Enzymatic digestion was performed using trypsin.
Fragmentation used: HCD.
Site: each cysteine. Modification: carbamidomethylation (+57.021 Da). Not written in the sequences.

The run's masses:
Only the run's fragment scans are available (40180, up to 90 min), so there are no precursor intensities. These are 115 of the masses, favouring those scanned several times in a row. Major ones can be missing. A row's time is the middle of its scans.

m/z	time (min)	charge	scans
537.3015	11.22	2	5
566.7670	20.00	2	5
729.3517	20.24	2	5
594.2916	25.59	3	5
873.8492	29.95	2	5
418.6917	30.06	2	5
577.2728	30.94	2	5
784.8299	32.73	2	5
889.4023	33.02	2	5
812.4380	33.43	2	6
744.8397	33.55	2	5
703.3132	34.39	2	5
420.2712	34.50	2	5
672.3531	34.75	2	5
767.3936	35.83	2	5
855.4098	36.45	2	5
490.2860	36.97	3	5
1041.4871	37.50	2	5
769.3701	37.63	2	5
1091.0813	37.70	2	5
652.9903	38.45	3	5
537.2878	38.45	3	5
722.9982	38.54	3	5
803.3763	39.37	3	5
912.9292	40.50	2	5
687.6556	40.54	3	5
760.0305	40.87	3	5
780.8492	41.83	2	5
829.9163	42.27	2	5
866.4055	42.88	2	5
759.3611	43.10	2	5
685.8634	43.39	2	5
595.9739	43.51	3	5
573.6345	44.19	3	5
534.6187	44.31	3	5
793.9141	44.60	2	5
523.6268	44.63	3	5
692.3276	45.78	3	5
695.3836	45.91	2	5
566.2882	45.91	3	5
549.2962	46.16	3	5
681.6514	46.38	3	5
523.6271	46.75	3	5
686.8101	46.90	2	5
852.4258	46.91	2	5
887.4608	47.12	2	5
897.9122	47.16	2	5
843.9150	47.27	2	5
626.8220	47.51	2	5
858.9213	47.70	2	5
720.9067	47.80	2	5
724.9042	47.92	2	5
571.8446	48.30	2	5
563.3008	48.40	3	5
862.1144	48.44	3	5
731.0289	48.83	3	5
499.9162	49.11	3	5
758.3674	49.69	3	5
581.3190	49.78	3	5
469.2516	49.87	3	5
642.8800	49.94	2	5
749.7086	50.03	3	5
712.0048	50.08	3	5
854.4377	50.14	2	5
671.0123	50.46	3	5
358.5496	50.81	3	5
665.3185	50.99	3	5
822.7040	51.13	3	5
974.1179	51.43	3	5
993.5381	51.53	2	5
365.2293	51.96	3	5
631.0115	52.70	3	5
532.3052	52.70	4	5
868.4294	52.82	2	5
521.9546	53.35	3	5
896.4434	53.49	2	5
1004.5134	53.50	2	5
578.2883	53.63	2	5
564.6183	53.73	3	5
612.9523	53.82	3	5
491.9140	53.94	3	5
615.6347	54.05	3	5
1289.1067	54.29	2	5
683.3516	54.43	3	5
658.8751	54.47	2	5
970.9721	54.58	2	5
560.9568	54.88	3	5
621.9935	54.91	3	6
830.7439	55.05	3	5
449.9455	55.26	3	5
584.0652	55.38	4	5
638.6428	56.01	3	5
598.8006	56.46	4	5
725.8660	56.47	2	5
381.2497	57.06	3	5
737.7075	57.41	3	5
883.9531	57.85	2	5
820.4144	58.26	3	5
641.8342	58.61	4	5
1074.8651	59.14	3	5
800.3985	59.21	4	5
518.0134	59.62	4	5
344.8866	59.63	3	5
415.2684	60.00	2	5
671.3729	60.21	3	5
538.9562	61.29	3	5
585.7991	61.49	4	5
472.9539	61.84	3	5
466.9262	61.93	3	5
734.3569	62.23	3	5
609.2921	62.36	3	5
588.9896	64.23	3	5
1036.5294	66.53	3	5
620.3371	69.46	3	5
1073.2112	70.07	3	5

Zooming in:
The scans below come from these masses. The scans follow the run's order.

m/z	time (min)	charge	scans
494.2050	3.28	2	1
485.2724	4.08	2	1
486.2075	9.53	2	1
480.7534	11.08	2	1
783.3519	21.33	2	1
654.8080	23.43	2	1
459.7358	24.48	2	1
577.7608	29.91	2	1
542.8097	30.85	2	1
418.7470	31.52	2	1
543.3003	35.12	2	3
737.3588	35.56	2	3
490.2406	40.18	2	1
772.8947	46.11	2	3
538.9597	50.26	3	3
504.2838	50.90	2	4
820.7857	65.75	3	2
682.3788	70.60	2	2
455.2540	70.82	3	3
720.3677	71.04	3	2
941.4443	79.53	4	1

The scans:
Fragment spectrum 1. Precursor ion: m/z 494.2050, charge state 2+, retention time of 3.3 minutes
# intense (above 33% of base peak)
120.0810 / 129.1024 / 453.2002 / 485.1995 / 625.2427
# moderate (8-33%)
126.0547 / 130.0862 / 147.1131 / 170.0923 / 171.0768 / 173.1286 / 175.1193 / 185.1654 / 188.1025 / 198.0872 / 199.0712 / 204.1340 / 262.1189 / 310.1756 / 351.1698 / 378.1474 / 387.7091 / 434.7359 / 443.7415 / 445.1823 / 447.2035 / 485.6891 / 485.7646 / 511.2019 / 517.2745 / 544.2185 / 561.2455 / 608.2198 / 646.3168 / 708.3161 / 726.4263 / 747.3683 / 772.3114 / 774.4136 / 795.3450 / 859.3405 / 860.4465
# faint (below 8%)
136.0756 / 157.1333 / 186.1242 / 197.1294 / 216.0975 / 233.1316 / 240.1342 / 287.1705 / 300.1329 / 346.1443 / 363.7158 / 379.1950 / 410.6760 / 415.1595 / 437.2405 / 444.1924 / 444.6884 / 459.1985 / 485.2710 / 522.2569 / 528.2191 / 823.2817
Annotated peaks:
  120.0810 imm F
  129.1024 y1-18
  130.0862 y1-17
  147.1131 y1
  186.1242 y2-18
  188.1025 a2
  198.0872 b2-18
  199.0712 b2-17
  204.1340 y2
  216.0975 b2
  262.1189 internal-FN
  287.1705 y3-64
  351.1698 y3
  378.1474 y6-17^2
  447.2035 y4-64
  459.1985 b4-18
  485.1995 precursor-18^2
  485.6891 precursor-17^2
  511.2019 y4
  561.2455 y5-64
  608.2198 y5-17
  625.2427 y5
  708.3161 y6-64
  772.3114 y6
  795.3450 y7-64
  823.2817 b7-18
  859.3405 y7
Putative IDs:
- QSFNCM[Oxidation]GK	0.99

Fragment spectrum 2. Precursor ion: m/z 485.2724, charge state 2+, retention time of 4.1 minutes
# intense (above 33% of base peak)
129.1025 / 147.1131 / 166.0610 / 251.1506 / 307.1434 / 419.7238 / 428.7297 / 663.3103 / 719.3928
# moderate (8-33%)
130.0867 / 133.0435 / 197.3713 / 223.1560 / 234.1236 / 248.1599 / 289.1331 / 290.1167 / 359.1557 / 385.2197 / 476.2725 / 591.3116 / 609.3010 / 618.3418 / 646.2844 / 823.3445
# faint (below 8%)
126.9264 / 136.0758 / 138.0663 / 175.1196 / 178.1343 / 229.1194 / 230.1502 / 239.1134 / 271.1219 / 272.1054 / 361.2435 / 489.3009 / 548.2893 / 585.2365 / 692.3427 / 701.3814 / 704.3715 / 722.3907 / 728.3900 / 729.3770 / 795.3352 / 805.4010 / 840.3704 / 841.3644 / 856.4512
Annotated peaks:
  129.1025 y1-18
  130.0867 y1-17
  147.1131 y1
  223.1560 a2
  230.1502 y2-18
  239.1134 internal-HT
  248.1599 y2
  251.1506 b2
  359.1557 internal-TEQ
  361.2435 y3
  419.7238 y7-18^2
  428.7297 y7^2
  476.2725 precursor-18^2
  489.3009 y4
  609.3010 b5
  618.3418 y5
  701.3814 y6-18
  704.3715 b6-18
  719.3928 y6
  722.3907 b6
  856.4512 y7
Putative IDs:
- IHTEQITK	0.99
Probably mixed in: RLDYDCK (2+, m/z 485.23): y2 307.1434, b3 385.2197, y4 585.2365, b5 663.3103, b6 823.3445

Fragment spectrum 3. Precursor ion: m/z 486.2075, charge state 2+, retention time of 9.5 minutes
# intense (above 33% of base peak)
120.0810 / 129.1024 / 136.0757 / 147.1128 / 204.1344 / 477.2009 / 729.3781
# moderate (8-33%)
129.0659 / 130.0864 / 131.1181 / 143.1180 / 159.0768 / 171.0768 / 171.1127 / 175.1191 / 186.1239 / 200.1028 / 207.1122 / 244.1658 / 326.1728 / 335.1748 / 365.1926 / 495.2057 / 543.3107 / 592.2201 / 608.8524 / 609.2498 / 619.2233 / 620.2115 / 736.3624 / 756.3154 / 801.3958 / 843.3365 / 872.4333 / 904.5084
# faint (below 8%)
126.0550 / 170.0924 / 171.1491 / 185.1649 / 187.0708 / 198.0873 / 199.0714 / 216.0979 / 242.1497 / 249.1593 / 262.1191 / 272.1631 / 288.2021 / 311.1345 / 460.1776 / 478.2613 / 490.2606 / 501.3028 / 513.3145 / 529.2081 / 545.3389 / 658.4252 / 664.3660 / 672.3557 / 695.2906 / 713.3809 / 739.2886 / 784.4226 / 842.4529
Relative to scan 1, this peptide measures about 16.00 Da lighter. Shared peaks include that scan's b2, y1 and y2. Moved by the same mass: that scan's y3 to 335.1748, y4 to 495.2057, y5 to 609.2498, y6 to 756.3154.
Annotated peaks:
  120.0810 imm F
  129.1024 y1-18
  130.0864 y1-17
  147.1128 y1
  186.1239 y2-18
  198.0873 b2-18
  199.0714 b2-17
  204.1344 y2
  216.0979 b2
  335.1748 y3
  460.1776 b4-17
  495.2057 y4
  592.2201 y5-17
  609.2498 y5
  619.2233 b5-18
  620.2115 b5-17
  739.2886 y6-17
  756.3154 y6
Putative IDs:
- QSFNCMGK	0.99

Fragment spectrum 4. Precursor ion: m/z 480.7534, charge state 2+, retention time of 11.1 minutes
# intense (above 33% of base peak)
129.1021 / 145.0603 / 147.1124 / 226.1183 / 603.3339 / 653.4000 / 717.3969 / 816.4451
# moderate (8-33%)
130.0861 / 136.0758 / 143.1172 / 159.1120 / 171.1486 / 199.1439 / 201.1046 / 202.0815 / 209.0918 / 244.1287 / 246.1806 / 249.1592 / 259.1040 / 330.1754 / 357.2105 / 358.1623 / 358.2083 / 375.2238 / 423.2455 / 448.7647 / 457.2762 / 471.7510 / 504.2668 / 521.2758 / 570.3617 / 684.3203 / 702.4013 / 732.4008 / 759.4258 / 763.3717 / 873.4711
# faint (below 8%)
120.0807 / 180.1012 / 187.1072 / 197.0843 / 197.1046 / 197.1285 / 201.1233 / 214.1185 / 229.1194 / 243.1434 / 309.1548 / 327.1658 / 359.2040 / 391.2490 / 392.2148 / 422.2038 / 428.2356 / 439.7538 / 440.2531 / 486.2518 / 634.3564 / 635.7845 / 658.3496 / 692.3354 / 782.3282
Annotated peaks:
  129.1021 y1-18
  130.0861 y1-17
  145.0603 b2
  147.1124 y1
  202.0815 b3
  214.1185 internal-GGV
  246.1806 y2
  259.1040 b4
  357.2105 y3-18
  358.1623 internal-VEE
  375.2238 y3
  428.2356 y9-18^2
  471.7510 precursor-18^2
  486.2518 y4-18
  504.2668 y4
  603.3339 y5
  702.4013 y6
  759.4258 y7
  816.4451 y8
  873.4711 y9
Putative IDs:
- SGGGVVEEVK	0.99

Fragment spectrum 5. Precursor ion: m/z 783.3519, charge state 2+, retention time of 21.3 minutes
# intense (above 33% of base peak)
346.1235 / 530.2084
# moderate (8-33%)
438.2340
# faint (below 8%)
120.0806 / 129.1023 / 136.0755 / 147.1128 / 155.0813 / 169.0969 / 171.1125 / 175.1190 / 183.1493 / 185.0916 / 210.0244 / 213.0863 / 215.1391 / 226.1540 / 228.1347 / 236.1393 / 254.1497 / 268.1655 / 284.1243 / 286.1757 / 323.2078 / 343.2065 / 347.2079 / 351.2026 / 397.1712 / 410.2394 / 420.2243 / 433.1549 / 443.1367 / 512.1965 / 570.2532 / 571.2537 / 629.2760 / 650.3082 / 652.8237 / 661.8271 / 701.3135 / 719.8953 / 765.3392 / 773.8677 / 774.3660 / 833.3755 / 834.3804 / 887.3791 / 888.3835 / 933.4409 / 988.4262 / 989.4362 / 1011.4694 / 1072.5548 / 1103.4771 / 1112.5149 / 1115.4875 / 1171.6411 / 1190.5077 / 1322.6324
Annotated peaks:
  120.0806 imm F
  171.1125 b2
  175.1190 y1
  228.1347 b3
  343.2065 y3
  570.2532 y5-17
  571.2537 y5-17+i
  701.3135 y7
  887.3791 y9
  888.3835 y9+i
  988.4262 y10
  989.4362 y10+i
  1103.4771 y11
  1190.5077 y12
Putative IDs:
- LGGFSN[Deamidated]TGEGGEDPAR isolated at M+1	0.60
- LGGFSNTGEGGEDPAR isolated at M+2	0.10
- another sequence or form	0.30

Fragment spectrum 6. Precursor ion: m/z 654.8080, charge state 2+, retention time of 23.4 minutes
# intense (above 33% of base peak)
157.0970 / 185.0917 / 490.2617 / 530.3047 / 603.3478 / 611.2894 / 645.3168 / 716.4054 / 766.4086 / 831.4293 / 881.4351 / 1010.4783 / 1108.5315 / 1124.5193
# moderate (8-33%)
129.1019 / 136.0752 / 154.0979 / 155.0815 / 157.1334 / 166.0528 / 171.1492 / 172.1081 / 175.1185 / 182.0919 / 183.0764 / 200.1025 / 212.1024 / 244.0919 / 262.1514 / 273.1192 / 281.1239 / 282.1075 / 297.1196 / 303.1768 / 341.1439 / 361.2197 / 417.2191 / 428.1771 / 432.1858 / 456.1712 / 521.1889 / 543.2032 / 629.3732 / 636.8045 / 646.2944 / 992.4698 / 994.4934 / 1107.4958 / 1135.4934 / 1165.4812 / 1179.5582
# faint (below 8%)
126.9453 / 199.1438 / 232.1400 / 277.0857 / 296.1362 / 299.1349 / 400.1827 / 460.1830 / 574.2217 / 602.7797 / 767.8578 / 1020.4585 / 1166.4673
Annotated peaks:
  136.0752 imm Y
  157.0970 a2
  175.1185 y1
  185.0917 b2
  212.1024 internal-PN
  244.0919 internal-NE
  262.1514 y2
  281.1239 b3-18
  282.1075 b3-17
  299.1349 b3
  341.1439 internal-PNE
  361.2197 y3
  400.1827 a4
  428.1771 b4
  456.1712 internal-PNED
  490.2617 y4
  543.2032 b5
  602.7797 y10-17^2
  603.3478 y5
  611.2894 y10^2
  646.2944 precursor-17^2
  766.4086 y6
  881.4351 y7
  992.4698 y8-18
  1010.4783 y8
  1107.4958 y9-17
  1124.5193 y9
Putative IDs:
- SPNEDYIEVSR	0.99

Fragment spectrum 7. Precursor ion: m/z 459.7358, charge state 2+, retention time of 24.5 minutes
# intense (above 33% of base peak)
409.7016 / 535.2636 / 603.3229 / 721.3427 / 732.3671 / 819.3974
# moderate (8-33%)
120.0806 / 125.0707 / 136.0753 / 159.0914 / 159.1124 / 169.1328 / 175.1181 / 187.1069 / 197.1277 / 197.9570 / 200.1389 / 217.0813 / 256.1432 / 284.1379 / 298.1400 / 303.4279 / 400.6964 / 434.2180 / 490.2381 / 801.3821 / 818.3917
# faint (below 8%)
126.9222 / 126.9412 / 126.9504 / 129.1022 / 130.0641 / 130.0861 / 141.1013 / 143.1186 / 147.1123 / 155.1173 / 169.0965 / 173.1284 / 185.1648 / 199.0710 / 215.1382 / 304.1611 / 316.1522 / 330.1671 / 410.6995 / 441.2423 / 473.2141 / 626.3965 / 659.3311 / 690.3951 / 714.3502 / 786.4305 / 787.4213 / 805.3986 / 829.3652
Annotated peaks:
  159.0914 imm W
  159.1124 a2
  169.0965 b2-18
  175.1181 y1
  187.1069 b2
  199.0710 internal-SE-18
  217.0813 internal-SE
  298.1400 b3-18
  304.1611 y2
  316.1522 b3
  330.1671 internal-SEL
  473.2141 y3-17
  490.2381 y3
  603.3229 y4
  714.3502 y5-18
  732.3671 y5
  801.3821 y6-18
  819.3974 y6
Putative IDs:
- VSELWER	0.99

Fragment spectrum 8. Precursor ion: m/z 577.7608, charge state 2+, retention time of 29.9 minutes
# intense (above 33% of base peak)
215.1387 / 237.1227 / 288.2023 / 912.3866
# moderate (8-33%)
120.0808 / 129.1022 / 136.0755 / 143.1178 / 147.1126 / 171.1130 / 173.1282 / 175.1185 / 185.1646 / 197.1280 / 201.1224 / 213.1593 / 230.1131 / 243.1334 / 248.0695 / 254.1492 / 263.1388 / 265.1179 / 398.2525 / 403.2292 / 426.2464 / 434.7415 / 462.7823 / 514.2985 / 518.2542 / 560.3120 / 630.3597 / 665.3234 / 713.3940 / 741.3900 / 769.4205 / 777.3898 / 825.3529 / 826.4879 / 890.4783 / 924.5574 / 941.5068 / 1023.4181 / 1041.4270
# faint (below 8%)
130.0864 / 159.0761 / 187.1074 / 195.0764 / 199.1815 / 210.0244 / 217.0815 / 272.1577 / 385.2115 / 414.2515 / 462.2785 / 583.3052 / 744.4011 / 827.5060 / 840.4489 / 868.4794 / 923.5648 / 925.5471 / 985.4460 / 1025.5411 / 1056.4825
Annotated peaks:
  120.0808 imm F
  175.1185 y1
  215.1387 a2
  243.1334 b2
  288.2023 y2
  403.2292 y3
  518.2542 y4
  665.3234 y5
  825.3529 y6
  912.3866 y7
  1023.4181 y8-18
  1041.4270 y8
Putative IDs:
- LESCFDDLR	0.99

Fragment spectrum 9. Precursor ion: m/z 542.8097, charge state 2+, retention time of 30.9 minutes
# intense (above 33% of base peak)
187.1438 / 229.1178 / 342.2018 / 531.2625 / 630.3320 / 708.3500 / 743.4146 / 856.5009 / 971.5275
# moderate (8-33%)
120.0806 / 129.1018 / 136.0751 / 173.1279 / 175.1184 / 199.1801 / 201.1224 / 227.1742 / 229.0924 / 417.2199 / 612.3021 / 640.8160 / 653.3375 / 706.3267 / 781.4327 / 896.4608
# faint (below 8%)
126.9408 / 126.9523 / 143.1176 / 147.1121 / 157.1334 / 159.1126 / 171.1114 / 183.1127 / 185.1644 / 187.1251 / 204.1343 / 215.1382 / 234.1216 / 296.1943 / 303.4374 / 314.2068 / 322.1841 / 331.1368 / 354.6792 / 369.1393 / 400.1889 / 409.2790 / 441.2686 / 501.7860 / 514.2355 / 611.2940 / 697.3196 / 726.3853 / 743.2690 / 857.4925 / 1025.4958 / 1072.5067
Annotated peaks:
  175.1184 y1
  199.1801 internal-IL-28
  201.1224 a2
  227.1742 internal-IL
  229.0924 internal-NN
  229.1178 b2
  314.2068 a3
  342.2018 b3
  400.1889 y4-17
  417.2199 y4
  441.2686 internal-DILV
  514.2355 y5-17
  531.2625 y5
  630.3320 y6
  726.3853 y7-17
  743.4146 y7
  856.5009 y8
  971.5275 y9
Putative IDs:
- IDILVNNGAR	0.99

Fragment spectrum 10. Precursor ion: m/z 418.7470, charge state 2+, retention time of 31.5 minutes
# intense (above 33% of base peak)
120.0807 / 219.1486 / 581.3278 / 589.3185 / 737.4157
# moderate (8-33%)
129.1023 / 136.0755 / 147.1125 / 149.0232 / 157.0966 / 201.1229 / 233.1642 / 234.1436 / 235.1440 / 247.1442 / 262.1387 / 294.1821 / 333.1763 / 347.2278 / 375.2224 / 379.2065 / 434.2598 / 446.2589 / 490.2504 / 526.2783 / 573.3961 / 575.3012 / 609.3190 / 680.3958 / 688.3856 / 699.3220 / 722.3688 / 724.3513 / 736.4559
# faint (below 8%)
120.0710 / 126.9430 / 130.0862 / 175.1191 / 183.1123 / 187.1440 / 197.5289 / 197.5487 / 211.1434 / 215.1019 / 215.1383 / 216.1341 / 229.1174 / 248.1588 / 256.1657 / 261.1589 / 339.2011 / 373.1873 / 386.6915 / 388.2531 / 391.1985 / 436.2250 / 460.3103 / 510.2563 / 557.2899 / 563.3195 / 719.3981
Annotated peaks:
  120.0807 imm F
  129.1023 a2
  130.0862 y1-17
  147.1125 y1
  157.0966 b2
  183.1123 internal-SL-18
  201.1229 internal-SL
  216.1341 y2-18
  219.1486 internal-VF-28
  234.1436 y2
  247.1442 internal-VF
  256.1657 b3
  347.2278 y3
  391.1985 internal-GVFS
  434.2598 y4
  563.3195 y5-18
  581.3278 y5
  680.3958 y6
  737.4157 y7
Putative IDs:
- VGVFSLSK	0.99

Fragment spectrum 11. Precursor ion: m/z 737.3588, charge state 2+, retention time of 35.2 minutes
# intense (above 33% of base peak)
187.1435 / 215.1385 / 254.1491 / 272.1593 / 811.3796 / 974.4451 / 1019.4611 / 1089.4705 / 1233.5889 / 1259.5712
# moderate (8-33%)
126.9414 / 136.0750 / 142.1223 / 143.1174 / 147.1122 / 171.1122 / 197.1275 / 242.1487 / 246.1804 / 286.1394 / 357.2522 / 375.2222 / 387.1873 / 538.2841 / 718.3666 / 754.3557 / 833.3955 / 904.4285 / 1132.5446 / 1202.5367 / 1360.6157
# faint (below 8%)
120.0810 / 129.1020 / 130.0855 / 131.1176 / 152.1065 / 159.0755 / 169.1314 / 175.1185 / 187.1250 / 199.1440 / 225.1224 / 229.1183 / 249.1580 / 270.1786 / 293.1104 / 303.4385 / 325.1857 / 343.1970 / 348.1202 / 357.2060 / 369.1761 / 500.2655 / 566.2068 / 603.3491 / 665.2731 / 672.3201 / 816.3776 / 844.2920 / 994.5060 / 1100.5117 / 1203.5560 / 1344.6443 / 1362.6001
Annotated peaks:
  129.1020 y1-18
  130.0855 y1-17
  136.0750 imm Y
  143.1174 internal-GL-28
  147.1122 y1
  159.0755 internal-TG
  171.1122 internal-GL
  187.1435 a2
  197.1275 b2-18
  215.1385 b2
  229.1183 internal-LD
  246.1804 y2
  254.1491 b3-18
  272.1593 b3
  286.1394 internal-GLD
  293.1104 internal-EY
  375.2222 y3
  387.1873 internal-TGLD
  500.2655 b5
  538.2841 y4
  754.3557 y6
  811.3796 y7
  974.4451 y8
  1089.4705 y9
  1259.5712 y11
  1360.6157 y12
Putative IDs:
- ITGLDYGSEYEVK	0.99

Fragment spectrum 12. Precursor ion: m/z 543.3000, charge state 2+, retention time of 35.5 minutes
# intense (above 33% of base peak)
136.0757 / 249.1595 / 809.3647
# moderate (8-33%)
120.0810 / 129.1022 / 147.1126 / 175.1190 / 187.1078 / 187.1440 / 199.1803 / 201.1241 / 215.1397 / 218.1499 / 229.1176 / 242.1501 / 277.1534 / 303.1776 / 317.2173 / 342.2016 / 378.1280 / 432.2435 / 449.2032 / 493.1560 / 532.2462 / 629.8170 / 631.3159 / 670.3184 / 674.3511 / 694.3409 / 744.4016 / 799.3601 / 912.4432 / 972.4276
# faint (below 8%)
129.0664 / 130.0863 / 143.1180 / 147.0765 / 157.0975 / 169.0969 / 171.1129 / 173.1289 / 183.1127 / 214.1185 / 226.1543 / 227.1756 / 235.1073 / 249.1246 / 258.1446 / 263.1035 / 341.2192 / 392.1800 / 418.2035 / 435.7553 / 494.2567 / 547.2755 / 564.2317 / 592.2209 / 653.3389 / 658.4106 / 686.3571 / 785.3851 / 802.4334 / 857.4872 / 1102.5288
Compared with scan 9, this peptide measures about 0.98 Da heavier. Shared peaks include scan 9's b2, b3 and y1. Shifted by that mass: that scan's y4 to 418.2035, y5 to 532.2462, y6 to 631.3159, y7 to 744.4016, y8 to 857.4872.
Annotated peaks:
  175.1190 y1
  201.1241 a2
  229.1176 b2
  303.1776 y3
  342.2016 b3
  418.2035 y4
  532.2462 y5
  631.3159 y6
  744.4016 y7
  857.4872 y8
Putative IDs:
- IDILVNN[Deamidated]GAR	0.90

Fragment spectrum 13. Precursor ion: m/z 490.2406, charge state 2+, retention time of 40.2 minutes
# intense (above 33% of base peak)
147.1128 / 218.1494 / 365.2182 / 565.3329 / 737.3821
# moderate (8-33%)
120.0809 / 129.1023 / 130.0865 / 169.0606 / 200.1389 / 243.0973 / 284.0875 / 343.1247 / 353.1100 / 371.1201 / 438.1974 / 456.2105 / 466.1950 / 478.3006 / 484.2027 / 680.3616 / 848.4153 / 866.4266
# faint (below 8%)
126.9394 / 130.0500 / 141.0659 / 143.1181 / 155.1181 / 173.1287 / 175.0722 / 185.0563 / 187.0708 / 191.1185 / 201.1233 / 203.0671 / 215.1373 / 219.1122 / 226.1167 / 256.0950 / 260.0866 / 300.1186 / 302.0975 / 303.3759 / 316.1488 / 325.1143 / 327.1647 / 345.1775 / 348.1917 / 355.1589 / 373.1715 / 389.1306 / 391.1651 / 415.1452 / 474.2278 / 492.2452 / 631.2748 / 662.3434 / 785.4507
Annotated peaks:
  120.0809 imm F
  129.1023 y1-18
  130.0865 y1-17
  147.1128 y1
  169.0606 internal-EG-18
  175.0722 internal-DS-28
  185.0563 internal-DS-18
  187.0708 internal-EG
  191.1185 internal-FA-28
  200.1389 y2-18
  201.1233 y2-17
  203.0671 internal-DS
  218.1494 y2
  219.1122 internal-FA
  243.0973 b2
  260.0866 internal-GDS
  284.0875 internal-EGD-18
  300.1186 b3
  302.0975 internal-EGD
  316.1488 internal-DSI
  348.1917 y3-17
  365.2182 y3
  373.1715 internal-GDSI
  389.1306 internal-EGDS
  415.1452 b4
  478.3006 y4
  565.3329 y5
  662.3434 y6-18
  680.3616 y6
  737.3821 y7
  848.4153 y8-18
  866.4266 y8
Putative IDs:
- [Acetyl]-AEGDSIFAK	0.99

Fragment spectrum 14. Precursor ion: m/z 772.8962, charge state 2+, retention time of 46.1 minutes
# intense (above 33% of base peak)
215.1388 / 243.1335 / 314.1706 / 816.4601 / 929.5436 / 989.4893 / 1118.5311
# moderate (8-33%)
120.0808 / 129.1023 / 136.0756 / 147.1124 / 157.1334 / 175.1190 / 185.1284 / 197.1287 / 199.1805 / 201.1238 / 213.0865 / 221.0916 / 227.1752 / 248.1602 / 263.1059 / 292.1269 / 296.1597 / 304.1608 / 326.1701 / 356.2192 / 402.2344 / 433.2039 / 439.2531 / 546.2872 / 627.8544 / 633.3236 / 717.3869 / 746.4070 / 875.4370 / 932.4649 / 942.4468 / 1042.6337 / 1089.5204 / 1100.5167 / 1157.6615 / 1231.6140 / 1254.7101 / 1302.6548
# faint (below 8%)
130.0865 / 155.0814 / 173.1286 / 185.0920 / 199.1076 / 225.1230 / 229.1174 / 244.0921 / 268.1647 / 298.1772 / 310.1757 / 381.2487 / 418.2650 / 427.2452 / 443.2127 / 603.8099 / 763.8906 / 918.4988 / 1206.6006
Annotated peaks:
  157.1334 internal-IA-28
  173.1286 internal-LS-28
  175.1190 y1
  185.1284 internal-IA
  201.1238 internal-LS
  215.1388 a2
  225.1230 b2-18
  243.1335 b2
  244.0921 internal-EGG
  296.1597 b3-18
  304.1608 y2
  314.1706 b3
  433.2039 y3
  546.2872 y4
  633.3236 y5
  746.4070 y6
  763.8906 precursor-18^2
  932.4649 y8
  989.4893 y9
  1100.5167 y10-18
  1118.5311 y10
  1231.6140 y11
  1302.6548 y12
Putative IDs:
- EIALEGGELSIEER	0.99
Probably mixed in: YGAPDILVNNAGITK (2+, m/z 773.42): y1 147.1124, b2 221.0916, y2 248.1602, b3 292.1269, y4 418.2650, y7 717.3869, y8 816.4601, y9 929.5436, y12 1254.7101

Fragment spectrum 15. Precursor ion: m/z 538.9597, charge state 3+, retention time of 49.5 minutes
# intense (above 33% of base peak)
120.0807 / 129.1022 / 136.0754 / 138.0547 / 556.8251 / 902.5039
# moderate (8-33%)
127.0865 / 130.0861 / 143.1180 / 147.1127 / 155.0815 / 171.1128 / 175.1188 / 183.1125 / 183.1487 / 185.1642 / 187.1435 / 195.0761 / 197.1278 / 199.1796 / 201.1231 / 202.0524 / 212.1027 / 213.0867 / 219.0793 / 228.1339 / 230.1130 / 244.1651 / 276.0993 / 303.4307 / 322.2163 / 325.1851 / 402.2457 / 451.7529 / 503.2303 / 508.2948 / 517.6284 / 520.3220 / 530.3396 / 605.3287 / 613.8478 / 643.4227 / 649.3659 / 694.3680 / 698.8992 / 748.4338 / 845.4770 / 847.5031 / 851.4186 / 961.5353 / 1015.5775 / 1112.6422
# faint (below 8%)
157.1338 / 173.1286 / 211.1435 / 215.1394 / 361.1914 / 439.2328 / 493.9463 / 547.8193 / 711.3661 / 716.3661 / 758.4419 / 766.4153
Annotated peaks:
  155.0815 b2-64
  175.1188 y1
  212.1027 b3-64
  219.0793 b2
  276.0993 b3
  322.2163 y5^2
  325.1851 b4-64
  402.2457 y3
  451.7529 y8^2
  503.2303 b5
  508.2948 y9^2
  517.6284 precursor-64^3
  530.3396 y4
  547.8193 y10-18^2
  556.8251 y10^2
  605.3287 y11-17^2
  613.8478 y11^2
  643.4227 y5
  649.3659 b7-64
  698.8992 y13^2
  758.4419 y6
  845.4770 y7
  902.5039 y8
  1015.5775 y9
  1112.6422 y10
Putative IDs:
- AM[Oxidation]GLNPLGSDLKQVR	0.99

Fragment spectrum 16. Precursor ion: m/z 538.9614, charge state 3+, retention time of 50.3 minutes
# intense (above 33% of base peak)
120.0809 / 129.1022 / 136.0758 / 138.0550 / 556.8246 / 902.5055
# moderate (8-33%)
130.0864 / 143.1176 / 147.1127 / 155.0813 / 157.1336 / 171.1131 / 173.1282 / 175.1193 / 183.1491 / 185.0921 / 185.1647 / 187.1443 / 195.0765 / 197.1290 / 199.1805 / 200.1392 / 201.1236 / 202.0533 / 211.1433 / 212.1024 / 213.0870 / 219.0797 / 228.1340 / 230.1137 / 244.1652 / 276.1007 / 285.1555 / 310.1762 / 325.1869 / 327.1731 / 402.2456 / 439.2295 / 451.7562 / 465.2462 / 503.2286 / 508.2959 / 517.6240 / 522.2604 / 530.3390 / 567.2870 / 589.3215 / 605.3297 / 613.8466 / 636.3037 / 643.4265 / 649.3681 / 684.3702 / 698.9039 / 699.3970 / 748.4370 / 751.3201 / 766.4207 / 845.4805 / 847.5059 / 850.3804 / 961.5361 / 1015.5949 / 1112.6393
The same precursor as scan 15. Recurring here: scan 15's y8, y8^2, y9, y9^2, y10, y10^2, y11^2 and y13^2.
Annotated peaks:
  155.0813 b2-64
  175.1193 y1
  212.1024 b3-64
  219.0797 b2
  276.1007 b3
  285.1555 internal-GLN
  325.1869 b4-64
  402.2456 y3
  439.2295 b5-64
  451.7562 y8^2
  503.2286 b5
  508.2959 y9^2
  517.6240 precursor-64^3
  530.3390 y4
  556.8246 y10^2
  605.3297 y11-17^2
  613.8466 y11^2
  643.4265 y5
  649.3681 b7-64
  698.9039 y13^2
  845.4805 y7
  902.5055 y8
  1015.5949 y9
  1112.6393 y10
Putative IDs:
- AM[Oxidation]GLNPLGSDLKQVR	0.99

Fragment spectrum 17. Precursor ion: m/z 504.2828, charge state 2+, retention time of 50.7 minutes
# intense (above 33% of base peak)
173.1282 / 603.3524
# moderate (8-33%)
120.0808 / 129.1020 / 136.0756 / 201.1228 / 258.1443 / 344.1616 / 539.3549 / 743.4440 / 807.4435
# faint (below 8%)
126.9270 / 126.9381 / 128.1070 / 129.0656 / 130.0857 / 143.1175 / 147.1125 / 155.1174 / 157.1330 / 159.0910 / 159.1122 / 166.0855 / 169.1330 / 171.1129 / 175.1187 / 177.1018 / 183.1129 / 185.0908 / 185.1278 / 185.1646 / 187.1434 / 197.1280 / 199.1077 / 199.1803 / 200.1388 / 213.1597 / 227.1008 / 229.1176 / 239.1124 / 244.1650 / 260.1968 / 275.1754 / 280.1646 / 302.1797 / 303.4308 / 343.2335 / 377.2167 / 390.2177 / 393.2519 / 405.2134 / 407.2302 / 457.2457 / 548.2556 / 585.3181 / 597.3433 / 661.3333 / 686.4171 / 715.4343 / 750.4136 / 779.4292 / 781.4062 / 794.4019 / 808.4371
Annotated peaks:
  120.0808 imm F
  129.1020 y1-18
  130.0857 y1-17
  143.1175 internal-IG-28
  147.1125 y1
  169.1330 internal-PV-28
  171.1129 internal-IG
  173.1282 a2
  183.1129 b2-18
  197.1280 internal-PV
  201.1228 b2
  258.1443 b3
  260.1968 y2
  302.1797 y5^2
  343.2335 y3-64
  344.1616 internal-PVM[Oxidation]
  377.2167 a4
  405.2134 b4
  407.2302 y3
  457.2457 internal-PVM[Oxidation]I
  539.3549 y5-64
  603.3524 y5
  686.4171 y6-64
  743.4440 y7-64
  750.4136 y6
  807.4435 y7
Putative IDs:
- SIGFPVM[Oxidation]IK	0.99

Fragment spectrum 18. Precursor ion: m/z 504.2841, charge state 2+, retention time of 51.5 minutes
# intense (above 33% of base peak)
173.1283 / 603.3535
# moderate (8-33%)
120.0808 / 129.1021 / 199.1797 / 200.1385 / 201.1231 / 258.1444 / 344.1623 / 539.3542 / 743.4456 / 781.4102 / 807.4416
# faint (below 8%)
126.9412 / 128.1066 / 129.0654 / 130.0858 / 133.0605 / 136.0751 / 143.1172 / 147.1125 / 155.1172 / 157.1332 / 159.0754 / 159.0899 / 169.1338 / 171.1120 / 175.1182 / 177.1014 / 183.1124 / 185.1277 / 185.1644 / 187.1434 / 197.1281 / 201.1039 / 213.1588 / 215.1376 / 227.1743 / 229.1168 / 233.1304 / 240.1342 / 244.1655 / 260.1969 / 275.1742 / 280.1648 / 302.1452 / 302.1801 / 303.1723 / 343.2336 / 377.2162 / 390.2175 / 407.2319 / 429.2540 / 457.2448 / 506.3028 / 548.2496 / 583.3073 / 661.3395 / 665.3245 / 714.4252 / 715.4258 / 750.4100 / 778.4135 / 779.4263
The same precursor as scan 17. Recurring here: that scan's b2, b3, y1, y2, y3, y5, y5^2 and y7.
Annotated peaks:
  120.0808 imm F
  129.1021 y1-18
  130.0858 y1-17
  143.1172 internal-IG-28
  147.1125 y1
  169.1338 internal-PV-28
  171.1120 internal-IG
  173.1283 a2
  183.1124 b2-18
  197.1281 internal-PV
  201.1231 b2
  240.1342 b3-18
  258.1444 b3
  260.1969 y2
  302.1801 y5^2
  343.2336 y3-64
  344.1623 internal-PVM[Oxidation]
  407.2319 y3
  457.2448 internal-PVM[Oxidation]I
  506.3028 y4
  539.3542 y5-64
  603.3535 y5
  743.4456 y7-64
  807.4416 y7
Putative IDs:
- SIGFPVM[Oxidation]IK	0.99

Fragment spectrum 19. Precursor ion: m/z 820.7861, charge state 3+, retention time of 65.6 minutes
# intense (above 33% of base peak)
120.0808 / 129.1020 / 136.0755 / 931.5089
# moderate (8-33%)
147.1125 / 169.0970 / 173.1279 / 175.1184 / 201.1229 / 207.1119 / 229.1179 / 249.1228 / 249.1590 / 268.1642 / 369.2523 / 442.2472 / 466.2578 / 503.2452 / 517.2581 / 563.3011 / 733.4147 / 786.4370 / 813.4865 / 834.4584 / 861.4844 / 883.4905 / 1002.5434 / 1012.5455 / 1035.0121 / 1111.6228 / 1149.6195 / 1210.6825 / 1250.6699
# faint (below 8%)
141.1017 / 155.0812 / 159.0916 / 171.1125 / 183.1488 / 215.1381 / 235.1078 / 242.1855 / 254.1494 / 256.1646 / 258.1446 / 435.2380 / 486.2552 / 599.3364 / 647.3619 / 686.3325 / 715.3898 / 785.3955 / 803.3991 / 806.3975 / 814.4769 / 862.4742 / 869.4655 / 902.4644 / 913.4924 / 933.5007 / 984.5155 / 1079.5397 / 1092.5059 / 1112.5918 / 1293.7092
Annotated peaks: no ion series assigned
Putative IDs: not identified

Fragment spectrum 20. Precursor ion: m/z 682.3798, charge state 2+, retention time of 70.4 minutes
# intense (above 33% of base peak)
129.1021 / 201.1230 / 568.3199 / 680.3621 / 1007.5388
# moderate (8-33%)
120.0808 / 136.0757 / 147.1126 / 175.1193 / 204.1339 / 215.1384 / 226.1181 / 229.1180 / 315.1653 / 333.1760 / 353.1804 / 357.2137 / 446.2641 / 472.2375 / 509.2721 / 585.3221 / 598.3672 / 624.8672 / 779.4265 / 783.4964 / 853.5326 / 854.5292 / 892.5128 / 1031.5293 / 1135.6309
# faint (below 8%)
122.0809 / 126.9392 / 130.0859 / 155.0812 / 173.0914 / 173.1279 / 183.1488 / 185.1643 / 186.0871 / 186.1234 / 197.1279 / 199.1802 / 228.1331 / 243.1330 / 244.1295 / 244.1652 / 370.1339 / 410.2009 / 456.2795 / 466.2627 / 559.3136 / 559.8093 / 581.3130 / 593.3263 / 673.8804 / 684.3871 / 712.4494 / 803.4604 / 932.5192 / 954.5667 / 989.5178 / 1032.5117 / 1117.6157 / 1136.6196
Annotated peaks:
  120.0808 imm F
  129.1021 y1-18
  130.0859 y1-17
  147.1126 y1
  186.1234 y2-18
  201.1230 a2
  204.1339 y2
  215.1384 internal-IE-28
  229.1180 b2
  243.1330 internal-IE
  244.1295 internal-KD
  315.1653 y3-18
  333.1760 y3
  357.2137 b3
  446.2641 y4
  456.2795 internal-KDLV
  472.2375 b4
  559.3136 y10-18^2
  559.8093 y10-17^2
  568.3199 y10^2
  585.3221 b5
  593.3263 y5
  624.8672 y11^2
  680.3621 y6
  684.3871 b6
  779.4265 y7
  892.5128 y8
  989.5178 y9-18
  1007.5388 y9
  1117.6157 y10-18
  1135.6309 y10
Putative IDs:
- DIKDLVSFIEGK	0.99

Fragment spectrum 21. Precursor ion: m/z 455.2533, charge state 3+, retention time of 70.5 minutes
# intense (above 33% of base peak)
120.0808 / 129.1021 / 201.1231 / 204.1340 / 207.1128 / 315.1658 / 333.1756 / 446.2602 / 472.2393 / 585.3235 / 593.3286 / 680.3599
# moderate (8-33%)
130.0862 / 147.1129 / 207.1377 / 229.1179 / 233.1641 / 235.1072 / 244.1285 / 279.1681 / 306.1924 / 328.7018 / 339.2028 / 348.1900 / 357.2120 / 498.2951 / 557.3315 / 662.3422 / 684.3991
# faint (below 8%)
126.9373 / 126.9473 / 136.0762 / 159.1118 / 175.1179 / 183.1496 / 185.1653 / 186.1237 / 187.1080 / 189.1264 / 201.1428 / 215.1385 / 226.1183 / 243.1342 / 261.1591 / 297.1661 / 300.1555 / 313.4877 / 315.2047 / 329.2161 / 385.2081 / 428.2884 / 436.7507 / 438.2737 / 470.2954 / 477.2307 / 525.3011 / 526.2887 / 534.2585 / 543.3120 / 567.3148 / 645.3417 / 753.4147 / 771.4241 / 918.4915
The same neutral mass as scan 20, in a different charge state and at about the same time. Shared peaks include scan 20's b4, b5, y1, y2, y3, y4, y5 and y6.
Annotated peaks:
  120.0808 imm F
  129.1021 y1-18
  130.0862 y1-17
  147.1129 y1
  186.1237 y2-18
  187.1080 y2-17
  201.1231 a2
  204.1340 y2
  207.1128 internal-SF-28
  215.1385 internal-IE-28
  229.1179 b2
  233.1641 internal-FI-28
  235.1072 internal-SF
  243.1342 internal-IE
  244.1285 internal-KD
  261.1591 internal-FI
  297.1661 y5^2
  300.1555 internal-IEG
  315.1658 y3-18
  329.2161 a3
  333.1756 y3
  339.2028 b3-18
  348.1900 internal-SFI
  357.2120 b3
  446.2602 y4
  470.2954 internal-IKDL
  472.2393 b4
  477.2307 internal-SFIE
  557.3315 a5
  567.3148 b5-18
  585.3235 b5
  593.3286 y5
  680.3599 y6
  753.4147 b7-18
  771.4241 b7
  918.4915 b8
Putative IDs:
- DIKDLVSFIEGK	0.99

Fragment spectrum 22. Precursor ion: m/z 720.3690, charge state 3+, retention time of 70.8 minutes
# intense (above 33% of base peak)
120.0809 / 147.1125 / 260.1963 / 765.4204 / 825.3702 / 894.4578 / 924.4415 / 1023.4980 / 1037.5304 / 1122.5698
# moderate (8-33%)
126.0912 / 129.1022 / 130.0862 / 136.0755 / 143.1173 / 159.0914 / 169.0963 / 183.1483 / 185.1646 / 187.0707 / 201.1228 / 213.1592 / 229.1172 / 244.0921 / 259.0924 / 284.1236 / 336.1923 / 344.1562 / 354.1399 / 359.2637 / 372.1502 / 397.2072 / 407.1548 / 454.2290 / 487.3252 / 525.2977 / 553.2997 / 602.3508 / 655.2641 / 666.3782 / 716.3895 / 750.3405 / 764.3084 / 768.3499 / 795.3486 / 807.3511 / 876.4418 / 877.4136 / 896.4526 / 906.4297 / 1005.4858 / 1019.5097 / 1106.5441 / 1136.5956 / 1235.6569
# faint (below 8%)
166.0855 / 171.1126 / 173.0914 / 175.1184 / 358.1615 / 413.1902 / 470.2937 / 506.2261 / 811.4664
Annotated peaks: no ion series assigned
Putative IDs: not identified

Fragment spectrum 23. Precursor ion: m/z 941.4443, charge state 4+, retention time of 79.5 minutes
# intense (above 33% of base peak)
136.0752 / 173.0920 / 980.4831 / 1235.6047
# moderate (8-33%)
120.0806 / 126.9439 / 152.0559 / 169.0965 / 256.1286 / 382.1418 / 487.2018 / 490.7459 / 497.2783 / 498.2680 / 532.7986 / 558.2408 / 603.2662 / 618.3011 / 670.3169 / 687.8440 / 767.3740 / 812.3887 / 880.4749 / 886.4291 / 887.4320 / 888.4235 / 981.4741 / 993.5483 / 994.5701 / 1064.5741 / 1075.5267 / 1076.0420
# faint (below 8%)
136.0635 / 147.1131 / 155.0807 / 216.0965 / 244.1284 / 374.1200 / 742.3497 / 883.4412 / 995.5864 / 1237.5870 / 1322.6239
Annotated peaks:
  120.0806 imm F
  136.0752 imm Y
  147.1131 y1
  155.0807 internal-PG
  169.0965 internal-PA
  216.0965 internal-SQ
  256.1286 internal-PGT
  382.1418 internal-AYM[Oxidation]
  490.7459 y10^2
  498.2680 y4
  618.3011 y13^2
  670.3169 y6
  767.3740 b8
  812.3887 y8
  880.4749 b9
  883.4412 y9
  980.4831 y10
  993.5483 b10
  1064.5741 b11
  1235.6047 y13
  1322.6239 y14
Putative IDs:
- VPAAGWGQILAYM[Oxidation]AFCEVSQDQSPGTPAAAGDFGFK isolated at M+2	0.90

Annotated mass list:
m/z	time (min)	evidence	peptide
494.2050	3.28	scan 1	QSFNCM[Oxidation]GK
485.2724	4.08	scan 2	IHTEQITK
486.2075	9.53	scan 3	QSFNCMGK
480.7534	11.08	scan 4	SGGGVVEEVK
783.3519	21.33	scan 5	LGGFSN[Deamidated]TGEGGEDPAR isolated at M+1 (uncertain)
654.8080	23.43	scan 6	SPNEDYIEVSR
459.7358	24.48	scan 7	VSELWER
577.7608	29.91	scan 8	LESCFDDLR
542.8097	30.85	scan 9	IDILVNNGAR
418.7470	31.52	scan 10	VGVFSLSK
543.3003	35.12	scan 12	IDILVNN[Deamidated]GAR
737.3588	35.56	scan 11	ITGLDYGSEYEVK
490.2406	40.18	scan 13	[Acetyl]-AEGDSIFAK
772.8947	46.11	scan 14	EIALEGGELSIEER
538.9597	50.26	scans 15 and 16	AM[Oxidation]GLNPLGSDLKQVR
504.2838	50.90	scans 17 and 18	SIGFPVM[Oxidation]IK
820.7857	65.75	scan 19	unknown
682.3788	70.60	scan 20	DIKDLVSFIEGK
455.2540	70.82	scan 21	DIKDLVSFIEGK
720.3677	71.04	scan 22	unknown
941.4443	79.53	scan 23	VPAAGWGQILAYM[Oxidation]AFCEVSQDQSPGTPAAAGDFGFK isolated at M+2